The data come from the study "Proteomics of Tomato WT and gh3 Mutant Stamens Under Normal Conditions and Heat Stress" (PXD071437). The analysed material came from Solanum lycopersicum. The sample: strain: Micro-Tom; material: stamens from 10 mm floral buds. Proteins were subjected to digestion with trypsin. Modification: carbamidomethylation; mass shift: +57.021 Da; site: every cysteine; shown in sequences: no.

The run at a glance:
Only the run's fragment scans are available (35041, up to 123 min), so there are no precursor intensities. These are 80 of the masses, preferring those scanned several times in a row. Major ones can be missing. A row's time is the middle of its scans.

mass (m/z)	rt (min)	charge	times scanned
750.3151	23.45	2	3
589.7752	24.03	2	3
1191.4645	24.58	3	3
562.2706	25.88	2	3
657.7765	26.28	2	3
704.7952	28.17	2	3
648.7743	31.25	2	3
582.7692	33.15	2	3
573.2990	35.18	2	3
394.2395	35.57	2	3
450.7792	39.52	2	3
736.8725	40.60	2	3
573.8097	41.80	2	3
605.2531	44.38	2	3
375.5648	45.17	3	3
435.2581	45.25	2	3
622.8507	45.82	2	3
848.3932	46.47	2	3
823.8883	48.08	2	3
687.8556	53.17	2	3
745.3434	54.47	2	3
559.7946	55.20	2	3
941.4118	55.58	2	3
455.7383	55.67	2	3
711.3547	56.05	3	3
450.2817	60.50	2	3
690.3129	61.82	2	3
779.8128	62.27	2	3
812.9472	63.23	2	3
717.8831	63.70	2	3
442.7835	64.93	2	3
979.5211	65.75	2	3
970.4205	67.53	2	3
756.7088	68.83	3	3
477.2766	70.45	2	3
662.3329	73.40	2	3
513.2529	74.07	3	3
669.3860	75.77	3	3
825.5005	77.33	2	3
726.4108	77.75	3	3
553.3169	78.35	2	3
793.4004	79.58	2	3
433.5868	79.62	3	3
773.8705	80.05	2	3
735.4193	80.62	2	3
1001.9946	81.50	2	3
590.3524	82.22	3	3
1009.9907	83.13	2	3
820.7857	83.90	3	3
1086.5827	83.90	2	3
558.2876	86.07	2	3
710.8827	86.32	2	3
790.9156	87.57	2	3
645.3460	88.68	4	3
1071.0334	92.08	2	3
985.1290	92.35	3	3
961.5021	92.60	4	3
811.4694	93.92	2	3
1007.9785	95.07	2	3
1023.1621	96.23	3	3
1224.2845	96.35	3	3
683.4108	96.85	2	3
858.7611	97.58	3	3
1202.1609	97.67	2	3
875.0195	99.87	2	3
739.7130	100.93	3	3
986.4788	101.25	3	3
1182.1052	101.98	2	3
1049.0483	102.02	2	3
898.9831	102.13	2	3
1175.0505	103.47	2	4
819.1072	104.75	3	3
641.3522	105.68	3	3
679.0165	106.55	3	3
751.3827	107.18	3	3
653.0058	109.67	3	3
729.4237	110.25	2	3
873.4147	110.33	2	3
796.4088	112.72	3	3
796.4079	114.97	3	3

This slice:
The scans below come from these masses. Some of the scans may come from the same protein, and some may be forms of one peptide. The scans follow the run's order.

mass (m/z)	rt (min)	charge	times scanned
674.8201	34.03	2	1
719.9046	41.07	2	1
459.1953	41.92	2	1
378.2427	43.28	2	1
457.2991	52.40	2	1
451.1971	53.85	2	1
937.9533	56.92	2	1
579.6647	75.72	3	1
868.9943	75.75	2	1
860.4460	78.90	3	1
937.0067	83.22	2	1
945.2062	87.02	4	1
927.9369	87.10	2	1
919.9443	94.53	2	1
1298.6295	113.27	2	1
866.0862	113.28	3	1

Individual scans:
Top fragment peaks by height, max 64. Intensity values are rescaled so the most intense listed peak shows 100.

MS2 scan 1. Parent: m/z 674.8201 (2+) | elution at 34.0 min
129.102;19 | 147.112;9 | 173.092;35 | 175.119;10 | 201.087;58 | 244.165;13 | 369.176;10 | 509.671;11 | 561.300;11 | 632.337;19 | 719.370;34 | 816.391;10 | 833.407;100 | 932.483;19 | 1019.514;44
Labelled peaks:
175.119: y1+
561.300: y5+
632.337: y6+
719.370: y7+
833.407: y8+
932.483: y9+
1019.514: y10+
201.087: b2+
816.391: y8-NH3+
173.092: a2+
Best match: AEESVNSASEGLR
Estimated confidence: 0.99
Competing matches: none
From: Vesicle transport protein USE1 (LOC101246592, A0A3Q7FMU6)

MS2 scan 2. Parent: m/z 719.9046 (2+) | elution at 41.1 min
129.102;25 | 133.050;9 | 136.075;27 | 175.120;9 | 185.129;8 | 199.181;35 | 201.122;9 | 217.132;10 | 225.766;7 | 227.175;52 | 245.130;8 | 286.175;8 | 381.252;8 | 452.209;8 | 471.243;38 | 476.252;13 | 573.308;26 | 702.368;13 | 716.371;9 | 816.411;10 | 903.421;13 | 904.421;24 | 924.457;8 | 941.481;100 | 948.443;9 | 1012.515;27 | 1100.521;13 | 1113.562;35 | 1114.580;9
Labelled peaks:
716.371: y6+
941.481: y8+
471.243: y8++
1012.515: y9+
1113.562: y10+
227.175: b2+
129.102: y1-H2O+
201.122: y2-NH3+
924.457: y8-NH3+
199.181: a2+
Best match: LLVTAPQQQNQAK
Estimated confidence: 0.90
Competing matches: none
From: Vesicle transport protein USE1 (LOC101246592, A0A3Q7FMU6)

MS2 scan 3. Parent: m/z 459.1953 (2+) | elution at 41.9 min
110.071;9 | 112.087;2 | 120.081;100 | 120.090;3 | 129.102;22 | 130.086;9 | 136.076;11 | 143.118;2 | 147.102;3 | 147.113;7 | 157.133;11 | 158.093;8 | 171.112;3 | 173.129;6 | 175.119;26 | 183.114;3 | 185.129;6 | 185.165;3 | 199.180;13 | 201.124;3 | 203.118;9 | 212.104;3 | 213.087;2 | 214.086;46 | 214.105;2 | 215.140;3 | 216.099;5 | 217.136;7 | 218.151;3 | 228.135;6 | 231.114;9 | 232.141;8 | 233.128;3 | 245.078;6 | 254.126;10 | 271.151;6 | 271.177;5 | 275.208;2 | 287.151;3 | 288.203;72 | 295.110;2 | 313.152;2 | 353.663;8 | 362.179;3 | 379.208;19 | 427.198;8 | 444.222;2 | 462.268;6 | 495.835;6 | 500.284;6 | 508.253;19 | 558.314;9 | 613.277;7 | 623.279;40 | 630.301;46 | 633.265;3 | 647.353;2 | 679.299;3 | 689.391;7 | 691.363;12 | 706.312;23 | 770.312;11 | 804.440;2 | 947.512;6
Labelled peaks:
232.141: y2+
379.208: y3+
508.253: y4+
623.279: y5+
770.312: y6+
295.110: b2+
362.179: y3-NH3+
706.312: y6-CH4SO+
231.114: b2-CH4SO+
427.198: parent-CH4SO++
112.087: imm. R-NH3
120.081: imm. F
Best match: FM[+15.9949]DEFRG
Estimated confidence: 0.99
Competing matches: none
From: alanine transaminase (A0A3Q7GY85)

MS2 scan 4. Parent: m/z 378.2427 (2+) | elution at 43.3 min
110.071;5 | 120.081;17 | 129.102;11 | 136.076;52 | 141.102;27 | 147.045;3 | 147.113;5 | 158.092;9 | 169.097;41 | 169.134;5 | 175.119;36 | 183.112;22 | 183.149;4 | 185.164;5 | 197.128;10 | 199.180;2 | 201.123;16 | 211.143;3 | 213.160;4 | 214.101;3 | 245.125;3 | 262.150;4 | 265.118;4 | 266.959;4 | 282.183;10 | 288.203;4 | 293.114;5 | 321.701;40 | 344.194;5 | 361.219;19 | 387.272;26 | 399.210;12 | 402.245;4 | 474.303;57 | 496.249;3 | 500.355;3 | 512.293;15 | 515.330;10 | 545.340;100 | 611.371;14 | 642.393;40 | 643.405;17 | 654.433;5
Labelled peaks:
175.119: y1+
262.150: y2+
361.219: y3+
474.303: y4+
545.340: y5+
642.393: y6+
321.701: y6++
211.143: b2+
282.183: b3+
158.092: y1-NH3+
245.125: y2-NH3+
344.194: y3-NH3+
183.149: a2+
141.102: internal PA-CO
169.097: internal PA
185.164: internal IV-CO
213.160: internal IV
Best match: IPAIVSR
Estimated confidence: 0.99
Competing matches: none
From: alanine transaminase (A0A3Q7GY85)

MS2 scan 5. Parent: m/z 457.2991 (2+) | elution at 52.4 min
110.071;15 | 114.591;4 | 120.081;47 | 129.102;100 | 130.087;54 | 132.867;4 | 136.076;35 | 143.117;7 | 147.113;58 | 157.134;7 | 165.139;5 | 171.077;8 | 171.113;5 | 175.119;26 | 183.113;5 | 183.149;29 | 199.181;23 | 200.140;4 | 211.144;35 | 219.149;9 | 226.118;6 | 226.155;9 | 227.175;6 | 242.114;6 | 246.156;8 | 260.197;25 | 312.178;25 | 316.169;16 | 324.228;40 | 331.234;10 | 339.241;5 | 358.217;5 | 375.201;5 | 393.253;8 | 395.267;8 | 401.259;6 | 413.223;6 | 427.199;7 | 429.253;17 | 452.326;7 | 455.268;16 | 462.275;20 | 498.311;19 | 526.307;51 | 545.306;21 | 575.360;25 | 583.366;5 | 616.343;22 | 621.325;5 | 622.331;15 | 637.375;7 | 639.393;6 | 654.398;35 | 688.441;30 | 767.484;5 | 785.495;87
Labelled peaks:
147.113: y1+
260.197: y2+
331.234: y3+
462.275: y4+
575.360: y5+
688.441: y6+
785.495: y7+
393.253: y7++
226.155: b2+
339.241: b3+
452.326: b4+
583.366: b5+
654.398: b6+
767.484: b7+
129.102: y1-H2O+
130.087: y1-NH3+
637.375: b6-NH3+
316.169: internal LMA
324.228: internal PLL
358.217: internal LLM
429.253: internal LLMA
455.268: internal PLLM
526.307: internal PLLMA
639.393: internal PLLMAI
Best match: KPLLMAIK
Estimated confidence: 0.99
Competing matches: none
From: Cytochrome b5 heme-binding domain-containing protein (LOC101266944, A0A3Q7GQE6)

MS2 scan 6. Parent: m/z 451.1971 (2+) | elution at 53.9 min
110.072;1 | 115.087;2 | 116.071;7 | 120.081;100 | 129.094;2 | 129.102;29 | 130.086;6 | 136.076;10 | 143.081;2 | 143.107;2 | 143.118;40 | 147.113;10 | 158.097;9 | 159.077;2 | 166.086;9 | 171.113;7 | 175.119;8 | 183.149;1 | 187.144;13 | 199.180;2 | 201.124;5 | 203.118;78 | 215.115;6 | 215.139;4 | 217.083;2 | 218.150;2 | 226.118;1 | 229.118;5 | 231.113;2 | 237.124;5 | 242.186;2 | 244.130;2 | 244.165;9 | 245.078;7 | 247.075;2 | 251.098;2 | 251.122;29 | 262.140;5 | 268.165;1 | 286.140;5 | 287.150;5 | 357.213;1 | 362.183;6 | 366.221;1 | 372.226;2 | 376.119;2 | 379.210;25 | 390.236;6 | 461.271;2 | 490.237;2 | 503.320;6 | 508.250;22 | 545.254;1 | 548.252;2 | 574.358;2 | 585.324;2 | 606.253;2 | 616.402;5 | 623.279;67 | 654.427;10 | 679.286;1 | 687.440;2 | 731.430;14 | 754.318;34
Compared with scan 3, the neutral mass is about 16.00 Da lighter. Shared peaks include scan 3's y3+, y4+ and y5+. Moved by the same mass: scan 3's y6+ to 754.318.
Labelled peaks:
379.210: y3+
508.250: y4+
623.279: y5+
754.318: y6+
215.115: y2-NH3+
362.183: y3-NH3+
490.237: y4-H2O+
606.253: y5-NH3+
251.122: a2+
217.083: internal DE-CO
245.078: internal DE
247.075: internal MD
376.119: internal MDE
120.081: imm. F
Best match: FMDEFRG
Estimated confidence: 0.99
Competing matches: none
From: alanine transaminase (A0A3Q7GY85)

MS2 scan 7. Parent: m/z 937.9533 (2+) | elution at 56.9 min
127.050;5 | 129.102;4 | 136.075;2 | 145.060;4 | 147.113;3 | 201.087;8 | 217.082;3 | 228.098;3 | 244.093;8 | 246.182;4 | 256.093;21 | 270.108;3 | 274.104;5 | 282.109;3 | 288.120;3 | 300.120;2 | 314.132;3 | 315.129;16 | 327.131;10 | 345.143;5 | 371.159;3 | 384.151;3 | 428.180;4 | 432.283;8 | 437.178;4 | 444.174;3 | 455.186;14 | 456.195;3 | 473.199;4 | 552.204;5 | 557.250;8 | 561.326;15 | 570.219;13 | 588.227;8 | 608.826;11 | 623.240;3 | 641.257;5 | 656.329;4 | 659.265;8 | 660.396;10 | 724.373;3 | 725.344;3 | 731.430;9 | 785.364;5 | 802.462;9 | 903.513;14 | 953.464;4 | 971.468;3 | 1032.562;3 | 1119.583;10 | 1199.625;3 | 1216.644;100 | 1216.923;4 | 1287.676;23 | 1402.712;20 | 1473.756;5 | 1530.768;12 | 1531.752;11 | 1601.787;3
Labelled peaks:
147.113: y1+
246.182: y2+
432.283: y4+
561.326: y5+
660.396: y6+
731.430: y7+
802.462: y8+
903.513: y9+
1032.562: y10+
1119.583: y11+
1216.644: y12+
608.826: y12++
1287.676: y13+
1402.712: y14+
1473.756: y15+
1530.768: y16+
1601.787: y17+
145.060: b2+
274.104: b3+
345.143: b4+
473.199: b6+
588.227: b7+
659.265: b8+
129.102: y1-H2O+
1199.625: y12-NH3+
127.050: b2-H2O+
256.093: b3-H2O+
327.131: b4-H2O+
384.151: b5-H2O+
455.186: b6-H2O+
570.219: b7-H2O+
641.257: b8-H2O+
201.087: internal EA
217.082: internal SE
244.093: internal GAD
270.108: internal SEA-H2O
288.120: internal SEA
315.129: internal AGAD
371.159: internal DAPS
Best match: GSEAGADAPSETAAVESVVK
Estimated confidence: 0.99
Competing matches: none
From: Cytochrome b5 heme-binding domain-containing protein (LOC101266944, A0A3Q7GQE6)

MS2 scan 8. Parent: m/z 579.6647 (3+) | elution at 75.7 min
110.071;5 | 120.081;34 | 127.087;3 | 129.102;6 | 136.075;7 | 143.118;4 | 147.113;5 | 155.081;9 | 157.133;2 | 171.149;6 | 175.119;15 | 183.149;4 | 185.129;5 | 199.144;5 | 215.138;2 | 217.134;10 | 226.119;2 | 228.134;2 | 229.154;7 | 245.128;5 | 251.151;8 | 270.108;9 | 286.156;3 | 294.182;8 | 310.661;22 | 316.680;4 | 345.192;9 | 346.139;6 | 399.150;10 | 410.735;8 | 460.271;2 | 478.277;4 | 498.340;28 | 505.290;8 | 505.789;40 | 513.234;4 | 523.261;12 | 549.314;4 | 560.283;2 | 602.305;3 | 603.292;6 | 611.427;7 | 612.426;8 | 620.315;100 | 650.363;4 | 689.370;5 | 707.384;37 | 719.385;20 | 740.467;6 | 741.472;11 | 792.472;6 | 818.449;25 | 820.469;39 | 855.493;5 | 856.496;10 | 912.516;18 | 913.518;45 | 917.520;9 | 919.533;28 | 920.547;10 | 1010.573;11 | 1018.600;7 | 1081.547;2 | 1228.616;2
Labelled peaks:
175.119: y1+
523.261: y5+
620.315: y6+
310.661: y6++
719.385: y7+
818.449: y8+
917.520: y9+
251.151: b2+
478.277: b4+
549.314: b5+
650.363: b6+
707.384: b7+
820.469: b8+
410.735: b8++
919.533: b9+
460.271: b9++
1018.600: b10+
602.305: y6-H2O+
603.292: y6-NH3+
316.680: b6-H2O++
689.370: b7-H2O+
345.192: b7-H2O++
792.472: a8+
127.087: internal PG-CO
155.081: internal PG
171.149: internal VV-CO
199.144: internal VV
228.134: internal LN
110.071: imm. H
120.081: imm. F
Best match: HLLNATGIVVVPGSGFR
Estimated confidence: 0.99
Competing matches: none
From: alanine transaminase (A0A3Q7GY85)
Likely interfering peptide: FPGDEIPIIR [z=2] - b2+ 245.128, y4+ 498.340, y5+ 611.427, y6+ 740.467, y7+ 855.493, y8+ 912.516

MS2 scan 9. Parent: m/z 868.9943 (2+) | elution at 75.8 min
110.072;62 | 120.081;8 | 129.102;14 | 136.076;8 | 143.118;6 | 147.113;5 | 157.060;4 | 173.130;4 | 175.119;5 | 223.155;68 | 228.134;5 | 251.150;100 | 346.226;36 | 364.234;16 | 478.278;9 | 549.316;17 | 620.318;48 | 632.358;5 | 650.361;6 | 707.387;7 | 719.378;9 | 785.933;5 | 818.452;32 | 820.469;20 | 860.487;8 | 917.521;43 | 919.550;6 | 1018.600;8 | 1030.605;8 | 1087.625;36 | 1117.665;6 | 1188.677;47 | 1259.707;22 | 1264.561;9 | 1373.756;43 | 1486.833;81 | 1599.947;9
Same neutral mass as scan 8, in a different charge state and at about the same time. The peaks in common include that scan's b8+, b9+, b10+, y1+, y6+, y7+, y8+ and y9+.
Labelled peaks:
175.119: y1+
620.318: y6+
719.378: y7+
818.452: y8+
917.521: y9+
1030.605: y10+
1087.625: y11+
1188.677: y12+
1259.707: y13+
1373.756: y14+
1486.833: y15+
251.150: b2+
364.234: b3+
478.278: b4+
549.316: b5+
650.361: b6+
707.387: b7+
820.469: b8+
919.550: b9+
1018.600: b10+
1117.665: b11+
346.226: b3-H2O+
632.358: b6-H2O+
223.155: a2+
860.487: parent-NH3++
228.134: internal LN
110.072: imm. H
120.081: imm. F
Best match: HLLNATGIVVVPGSGFR
Estimated confidence: 0.99
Competing matches: none
From: alanine transaminase (A0A3Q7GY85)

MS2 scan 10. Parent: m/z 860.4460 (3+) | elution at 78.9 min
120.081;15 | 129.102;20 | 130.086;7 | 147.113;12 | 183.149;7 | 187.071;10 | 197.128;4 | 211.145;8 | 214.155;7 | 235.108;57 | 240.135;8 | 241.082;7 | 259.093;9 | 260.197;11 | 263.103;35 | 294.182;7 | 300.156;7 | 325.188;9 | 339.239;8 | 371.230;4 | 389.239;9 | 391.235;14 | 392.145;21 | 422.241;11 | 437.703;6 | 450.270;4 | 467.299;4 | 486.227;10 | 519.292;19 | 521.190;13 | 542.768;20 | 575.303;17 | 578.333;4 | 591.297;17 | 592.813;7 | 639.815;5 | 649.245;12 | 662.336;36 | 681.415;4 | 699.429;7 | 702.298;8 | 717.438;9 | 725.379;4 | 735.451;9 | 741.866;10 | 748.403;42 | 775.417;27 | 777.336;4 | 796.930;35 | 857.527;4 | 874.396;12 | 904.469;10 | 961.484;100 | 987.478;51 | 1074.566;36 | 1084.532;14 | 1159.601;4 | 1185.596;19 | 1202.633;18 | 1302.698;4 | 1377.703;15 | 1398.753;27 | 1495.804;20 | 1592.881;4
Labelled peaks:
147.113: y1+
260.197: y2+
389.239: y3+
575.303: y5+
662.336: y6+
775.417: y7+
904.469: y8+
961.484: y9+
1074.566: y10+
1202.633: y11+
1398.753: y13+
1495.804: y14+
748.403: y14++
796.930: y15++
263.103: b2+
392.145: b3+
521.190: b4+
649.245: b5+
777.336: b6+
874.396: b7+
437.703: b7++
987.478: b8+
1084.532: b9+
542.768: b9++
591.297: b10++
639.815: b11++
1377.703: b12+
129.102: y1-H2O+
130.086: y1-NH3+
371.230: y3-H2O+
1185.596: y11-NH3+
592.813: y11-H2O++
235.108: a2+
183.149: internal PL-CO
187.071: internal GE
197.128: internal PV
211.145: internal PL
241.082: internal EE-H2O
259.093: internal EE
294.182: internal PPV
300.156: internal LGE
325.188: internal PVQ
339.239: internal KPL
391.235: internal PPPV
422.241: internal PPVQ
467.299: internal QKPL
519.292: internal PPPVQ
120.081: imm. F
Best match: DFEEQKPLPPPVQLGEISGEELK
Estimated confidence: 0.99
Competing matches: none
From: a variant or close relative of Cytochrome b5 heme-binding domain-containing protein (LOC101266944, A0A3Q7GQE6)

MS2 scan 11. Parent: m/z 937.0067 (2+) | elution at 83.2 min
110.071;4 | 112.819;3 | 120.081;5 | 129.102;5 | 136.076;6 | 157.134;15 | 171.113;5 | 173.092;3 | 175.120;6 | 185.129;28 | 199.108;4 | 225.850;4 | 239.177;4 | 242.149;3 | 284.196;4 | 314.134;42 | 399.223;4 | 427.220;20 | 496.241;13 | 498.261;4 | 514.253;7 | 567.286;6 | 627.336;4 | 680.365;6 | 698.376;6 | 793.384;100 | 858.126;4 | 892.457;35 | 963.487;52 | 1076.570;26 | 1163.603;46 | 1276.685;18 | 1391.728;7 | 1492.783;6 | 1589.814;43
Labelled peaks:
175.120: y1+
567.286: y5+
793.384: y7+
892.457: y8+
963.487: y9+
1076.570: y10+
1163.603: y11+
1276.685: y12+
1391.728: y13+
1589.814: y15+
185.129: b2+
284.196: b3+
157.134: a2+
171.113: internal AV
199.108: internal PT
314.134: internal PTD
427.220: internal PTDL
514.253: internal PTDLS
627.336: internal PTDLSI
136.076: imm. Y
Best match: ALVPTDLSIAVPEGTYAR
Estimated confidence: 0.99
Competing matches: none
From: Deoxyuridine 5'-triphosphate nucleotidohydrolase (A0A3Q7EMF7)

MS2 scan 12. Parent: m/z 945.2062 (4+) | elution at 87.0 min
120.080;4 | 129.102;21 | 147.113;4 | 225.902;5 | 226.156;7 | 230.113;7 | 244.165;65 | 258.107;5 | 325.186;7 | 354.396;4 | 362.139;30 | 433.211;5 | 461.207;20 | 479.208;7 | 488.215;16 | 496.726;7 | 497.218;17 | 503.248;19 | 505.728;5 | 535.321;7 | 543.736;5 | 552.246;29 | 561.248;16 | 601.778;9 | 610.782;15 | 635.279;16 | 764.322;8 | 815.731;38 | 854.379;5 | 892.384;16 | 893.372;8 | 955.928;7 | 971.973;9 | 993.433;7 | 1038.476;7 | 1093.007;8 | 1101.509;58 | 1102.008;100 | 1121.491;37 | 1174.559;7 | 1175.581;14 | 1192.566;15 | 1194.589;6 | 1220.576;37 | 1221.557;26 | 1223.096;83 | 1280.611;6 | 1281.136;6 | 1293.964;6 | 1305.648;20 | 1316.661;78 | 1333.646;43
Labelled peaks:
147.113: y1+
244.165: y2+
503.248: y5+
1038.476: y9+
1280.611: y11+
955.928: y17++
1174.559: y21++
1223.096: y22++
815.731: y22+++
635.279: b5+
764.322: b6+
892.384: b7+
993.433: b8+
497.218: b8++
1121.491: b9+
561.248: b9++
1220.576: b10+
610.782: b10++
1333.646: b11+
129.102: y1-H2O+
226.156: y2-H2O+
854.379: y15-NH3++
488.215: b8-H2O++
552.246: b9-H2O++
601.778: b10-H2O++
1192.566: a10+
1305.648: a11+
230.113: internal QT
258.107: internal EQ
325.186: internal PVQ
120.080: imm. F
Best match: SRDFEEQTQVLPPVQLGEVTEDELKEYDGSDPK
Estimated confidence: 0.90
Competing matches: none
From: Cytochrome b5 heme-binding domain-containing protein (LOC101266944, A0A3Q7GQE6)

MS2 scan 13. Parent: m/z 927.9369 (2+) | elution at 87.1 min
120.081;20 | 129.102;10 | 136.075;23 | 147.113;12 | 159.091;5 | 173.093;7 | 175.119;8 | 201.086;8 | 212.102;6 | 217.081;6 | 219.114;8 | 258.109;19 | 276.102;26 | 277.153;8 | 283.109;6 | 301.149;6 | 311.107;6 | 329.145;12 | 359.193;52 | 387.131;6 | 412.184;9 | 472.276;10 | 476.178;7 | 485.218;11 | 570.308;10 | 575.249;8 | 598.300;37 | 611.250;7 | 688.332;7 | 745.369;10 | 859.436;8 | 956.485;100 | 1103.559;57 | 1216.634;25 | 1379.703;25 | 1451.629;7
Labelled peaks:
147.113: y1+
359.193: y3+
472.276: y4+
859.436: y7+
956.485: y8+
1103.559: y9+
1216.634: y10+
1379.703: y11+
201.086: b2+
258.109: b3+
329.145: b4+
476.178: b5+
129.102: y1-H2O+
412.184: b5-CH4SO+
575.249: b6-CH4SO+
688.332: b7-CH4SO+
173.093: a2+
301.149: a4+
276.102: internal GAM[+15.9949]
277.153: internal YL
283.109: internal M[+15.9949]Y-CO
311.107: internal M[+15.9949]Y
485.218: internal PCIN
598.300: internal PCINL
120.081: imm. F
136.075: imm. Y
Best match: AEGAM[+15.9949]YLFPCINLPDK
Estimated confidence: 0.90
Competing matches: none
From: alanine transaminase (A0A3Q7GY85)

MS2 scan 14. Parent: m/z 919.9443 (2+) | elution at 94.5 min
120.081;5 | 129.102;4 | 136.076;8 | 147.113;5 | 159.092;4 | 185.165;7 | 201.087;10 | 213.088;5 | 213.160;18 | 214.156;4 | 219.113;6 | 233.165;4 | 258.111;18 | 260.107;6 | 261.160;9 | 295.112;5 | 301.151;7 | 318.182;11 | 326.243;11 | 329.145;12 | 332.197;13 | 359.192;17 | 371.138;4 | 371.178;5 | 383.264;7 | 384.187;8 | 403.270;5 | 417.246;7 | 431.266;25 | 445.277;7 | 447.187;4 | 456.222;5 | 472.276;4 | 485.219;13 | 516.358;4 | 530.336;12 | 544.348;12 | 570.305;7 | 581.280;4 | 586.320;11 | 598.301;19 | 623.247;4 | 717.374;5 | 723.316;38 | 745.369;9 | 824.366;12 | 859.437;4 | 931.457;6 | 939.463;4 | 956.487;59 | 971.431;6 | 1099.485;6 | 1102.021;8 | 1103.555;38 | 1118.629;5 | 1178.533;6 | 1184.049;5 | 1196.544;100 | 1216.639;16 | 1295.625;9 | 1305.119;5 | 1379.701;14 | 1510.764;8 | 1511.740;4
Compared with scan 13, the neutral mass is about 15.99 Da lighter. The peaks in common include that scan's y1+, y3+, y4+, y7+, y8+, y9+, y10+ and y11+.
Labelled peaks:
147.113: y1+
359.192: y3+
472.276: y4+
586.320: y5+
859.437: y7+
956.487: y8+
1103.555: y9+
1216.639: y10+
1379.701: y11+
201.087: b2+
258.111: b3+
329.145: b4+
623.247: b6+
129.102: y1-H2O+
939.463: y8-NH3+
301.151: a4+
260.107: internal GAM
371.178: internal PCI
485.219: internal PCIN
598.301: internal PCINL
120.081: imm. F
136.076: imm. Y
Best match: AEGAMYLFPCINLPDK
Estimated confidence: 0.99
Competing matches: none
From: alanine transaminase (A0A3Q7GY85)
Likely interfering peptide: VIIFAVPGAFTPTCSMK [z=2] - b2+ 213.160, b3+ 326.243, b5+ 544.348, y6+ 723.316, y7+ 824.366, y8+ 971.431, y10+ 1099.485, y11+ 1196.544

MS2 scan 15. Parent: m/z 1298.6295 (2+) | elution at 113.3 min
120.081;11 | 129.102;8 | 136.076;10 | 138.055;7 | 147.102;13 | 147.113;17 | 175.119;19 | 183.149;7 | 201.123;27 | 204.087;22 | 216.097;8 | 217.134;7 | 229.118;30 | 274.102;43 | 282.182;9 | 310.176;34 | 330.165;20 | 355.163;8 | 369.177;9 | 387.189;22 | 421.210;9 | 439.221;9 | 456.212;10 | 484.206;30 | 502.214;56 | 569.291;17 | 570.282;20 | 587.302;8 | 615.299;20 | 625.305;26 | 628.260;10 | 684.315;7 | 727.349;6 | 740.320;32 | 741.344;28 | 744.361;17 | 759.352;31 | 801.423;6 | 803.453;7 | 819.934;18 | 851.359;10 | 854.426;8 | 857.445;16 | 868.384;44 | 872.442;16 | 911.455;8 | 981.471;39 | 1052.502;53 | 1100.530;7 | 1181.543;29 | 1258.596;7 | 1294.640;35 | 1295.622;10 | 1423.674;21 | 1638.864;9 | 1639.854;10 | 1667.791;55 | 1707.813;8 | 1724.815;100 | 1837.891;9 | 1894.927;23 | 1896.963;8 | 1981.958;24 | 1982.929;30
Labelled peaks:
147.113: y1+
310.176: y2+
439.221: y3+
625.305: y4+
740.320: y5+
868.384: y6+
981.471: y7+
1052.502: y8+
1181.543: y9+
1294.640: y10+
1423.674: y11+
1667.791: y13+
1724.815: y14+
1837.891: y15+
1894.927: y16+
1981.958: y17+
229.118: b2+
330.165: b3+
387.189: b4+
502.214: b5+
615.299: b6+
759.352: b8+
872.442: b9+
129.102: y1-H2O+
421.210: y3-H2O+
851.359: y6-NH3+
1707.813: y14-NH3+
369.177: b4-H2O+
484.206: b5-H2O+
684.315: b7-H2O+
741.344: b8-H2O+
854.426: b9-H2O+
911.455: b10-H2O+
201.123: a2+
587.302: a6+
274.102: internal TGD
120.081: imm. F
136.076: imm. Y
Best match: DLTGDISGLGPFELEALQDWEYK
Estimated confidence: 0.99
Competing matches: none
From: a variant or close relative of Cytochrome b5 heme-binding domain-containing protein (LOC101266944, A0A3Q7GQE6)

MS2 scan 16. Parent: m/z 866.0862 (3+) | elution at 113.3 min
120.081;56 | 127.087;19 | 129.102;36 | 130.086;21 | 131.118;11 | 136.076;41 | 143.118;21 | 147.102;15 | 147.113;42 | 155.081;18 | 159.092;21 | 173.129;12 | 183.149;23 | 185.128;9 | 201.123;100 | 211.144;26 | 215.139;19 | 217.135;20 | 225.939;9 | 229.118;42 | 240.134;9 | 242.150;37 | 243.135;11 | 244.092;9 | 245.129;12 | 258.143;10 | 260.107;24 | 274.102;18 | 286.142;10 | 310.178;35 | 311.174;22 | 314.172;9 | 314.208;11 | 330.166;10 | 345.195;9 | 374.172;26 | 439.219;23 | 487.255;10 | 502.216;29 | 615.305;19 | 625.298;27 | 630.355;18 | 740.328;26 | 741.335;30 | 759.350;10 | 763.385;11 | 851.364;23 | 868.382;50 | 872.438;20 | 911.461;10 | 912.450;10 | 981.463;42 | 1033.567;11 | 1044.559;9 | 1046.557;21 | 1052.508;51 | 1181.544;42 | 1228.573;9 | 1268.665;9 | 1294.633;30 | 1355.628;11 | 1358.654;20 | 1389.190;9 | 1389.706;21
The same neutral mass as scan 15, at another charge and at about the same time. Recurring here: scan 15's y3+, y4+, y5+, y6+, y7+, y8+, y9+ and y10+.
Labelled peaks:
147.113: y1+
310.178: y2+
439.219: y3+
625.298: y4+
740.328: y5+
868.382: y6+
981.463: y7+
1052.508: y8+
1181.544: y9+
1294.633: y10+
229.118: b2+
330.166: b3+
502.216: b5+
615.305: b6+
759.350: b8+
872.438: b9+
129.102: y1-H2O+
130.086: y1-NH3+
851.364: y6-NH3+
741.335: b8-H2O+
911.461: b10-H2O+
201.123: a2+
127.087: internal GP-CO
155.081: internal GP
185.128: internal AL
215.139: internal LT
217.135: internal PF-CO
240.134: internal ISG-H2O
242.150: internal LQ
243.135: internal EL
244.092: internal QD
245.129: internal PF
258.143: internal ISG
274.102: internal TGD
286.142: internal GDI
314.172: internal LEA
374.172: internal PFE
487.255: internal PFEL
120.081: imm. F
136.076: imm. Y
159.092: imm. W
Best match: DLTGDISGLGPFELEALQDWEYK
Estimated confidence: 0.99
Competing matches: none
From: a variant or close relative of Cytochrome b5 heme-binding domain-containing protein (LOC101266944, A0A3Q7GQE6)

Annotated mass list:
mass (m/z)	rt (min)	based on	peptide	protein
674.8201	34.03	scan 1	AEESVNSASEGLR	Vesicle transport protein USE1 (A0A3Q7FMU6)
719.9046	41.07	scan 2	LLVTAPQQQNQAK	Vesicle transport protein USE1 (A0A3Q7FMU6)
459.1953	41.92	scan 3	FM[+15.9949]DEFRG	alanine transaminase (A0A3Q7GY85)
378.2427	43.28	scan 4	IPAIVSR	alanine transaminase (A0A3Q7GY85)
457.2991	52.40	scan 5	KPLLMAIK	Cytochrome b5 heme-binding domain-containing protein (A0A3Q7GQE6)
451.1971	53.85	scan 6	FMDEFRG	alanine transaminase (A0A3Q7GY85)
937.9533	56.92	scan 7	GSEAGADAPSETAAVESVVK	Cytochrome b5 heme-binding domain-containing protein (A0A3Q7GQE6)
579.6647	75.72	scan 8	HLLNATGIVVVPGSGFR	alanine transaminase (A0A3Q7GY85)
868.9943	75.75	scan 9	HLLNATGIVVVPGSGFR	alanine transaminase (A0A3Q7GY85)
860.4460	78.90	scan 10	DFEEQKPLPPPVQLGEISGEELK	a variant or close relative of Cytochrome b5 heme-binding domain-containing protein (A0A3Q7GQE6)
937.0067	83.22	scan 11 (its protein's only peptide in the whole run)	ALVPTDLSIAVPEGTYAR	Deoxyuridine 5'-triphosphate nucleotidohydrolase (A0A3Q7EMF7) (rests on one peptide)
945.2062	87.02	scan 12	SRDFEEQTQVLPPVQLGEVTEDELKEYDGSDPK	Cytochrome b5 heme-binding domain-containing protein (A0A3Q7GQE6)
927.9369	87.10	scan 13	AEGAM[+15.9949]YLFPCINLPDK	alanine transaminase (A0A3Q7GY85)
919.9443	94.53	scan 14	AEGAMYLFPCINLPDK	alanine transaminase (A0A3Q7GY85)
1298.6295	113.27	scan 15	DLTGDISGLGPFELEALQDWEYK	a variant or close relative of Cytochrome b5 heme-binding domain-containing protein (A0A3Q7GQE6)
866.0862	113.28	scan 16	DLTGDISGLGPFELEALQDWEYK	a variant or close relative of Cytochrome b5 heme-binding domain-containing protein (A0A3Q7GQE6)

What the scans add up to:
- Scans 1 and 2: 2 peptides of Vesicle transport protein USE1 (LOC101246592, A0A3Q7FMU6). These scans cover residues 13-25 and 96-108 of its 239 residues.
- Scans 3, 4, 6, 8, 9, 13 and 14: 4 peptides of alanine transaminase (A0A3Q7GY85). These scans cover residues 419-434, 453-469, 488-494 and 502-508 of its 508 residues.
- Scans 5, 7, 10, 12, 15 and 16: 5 peptides of Cytochrome b5 heme-binding domain-containing protein (LOC101266944, A0A3Q7GQE6) or of its close relatives.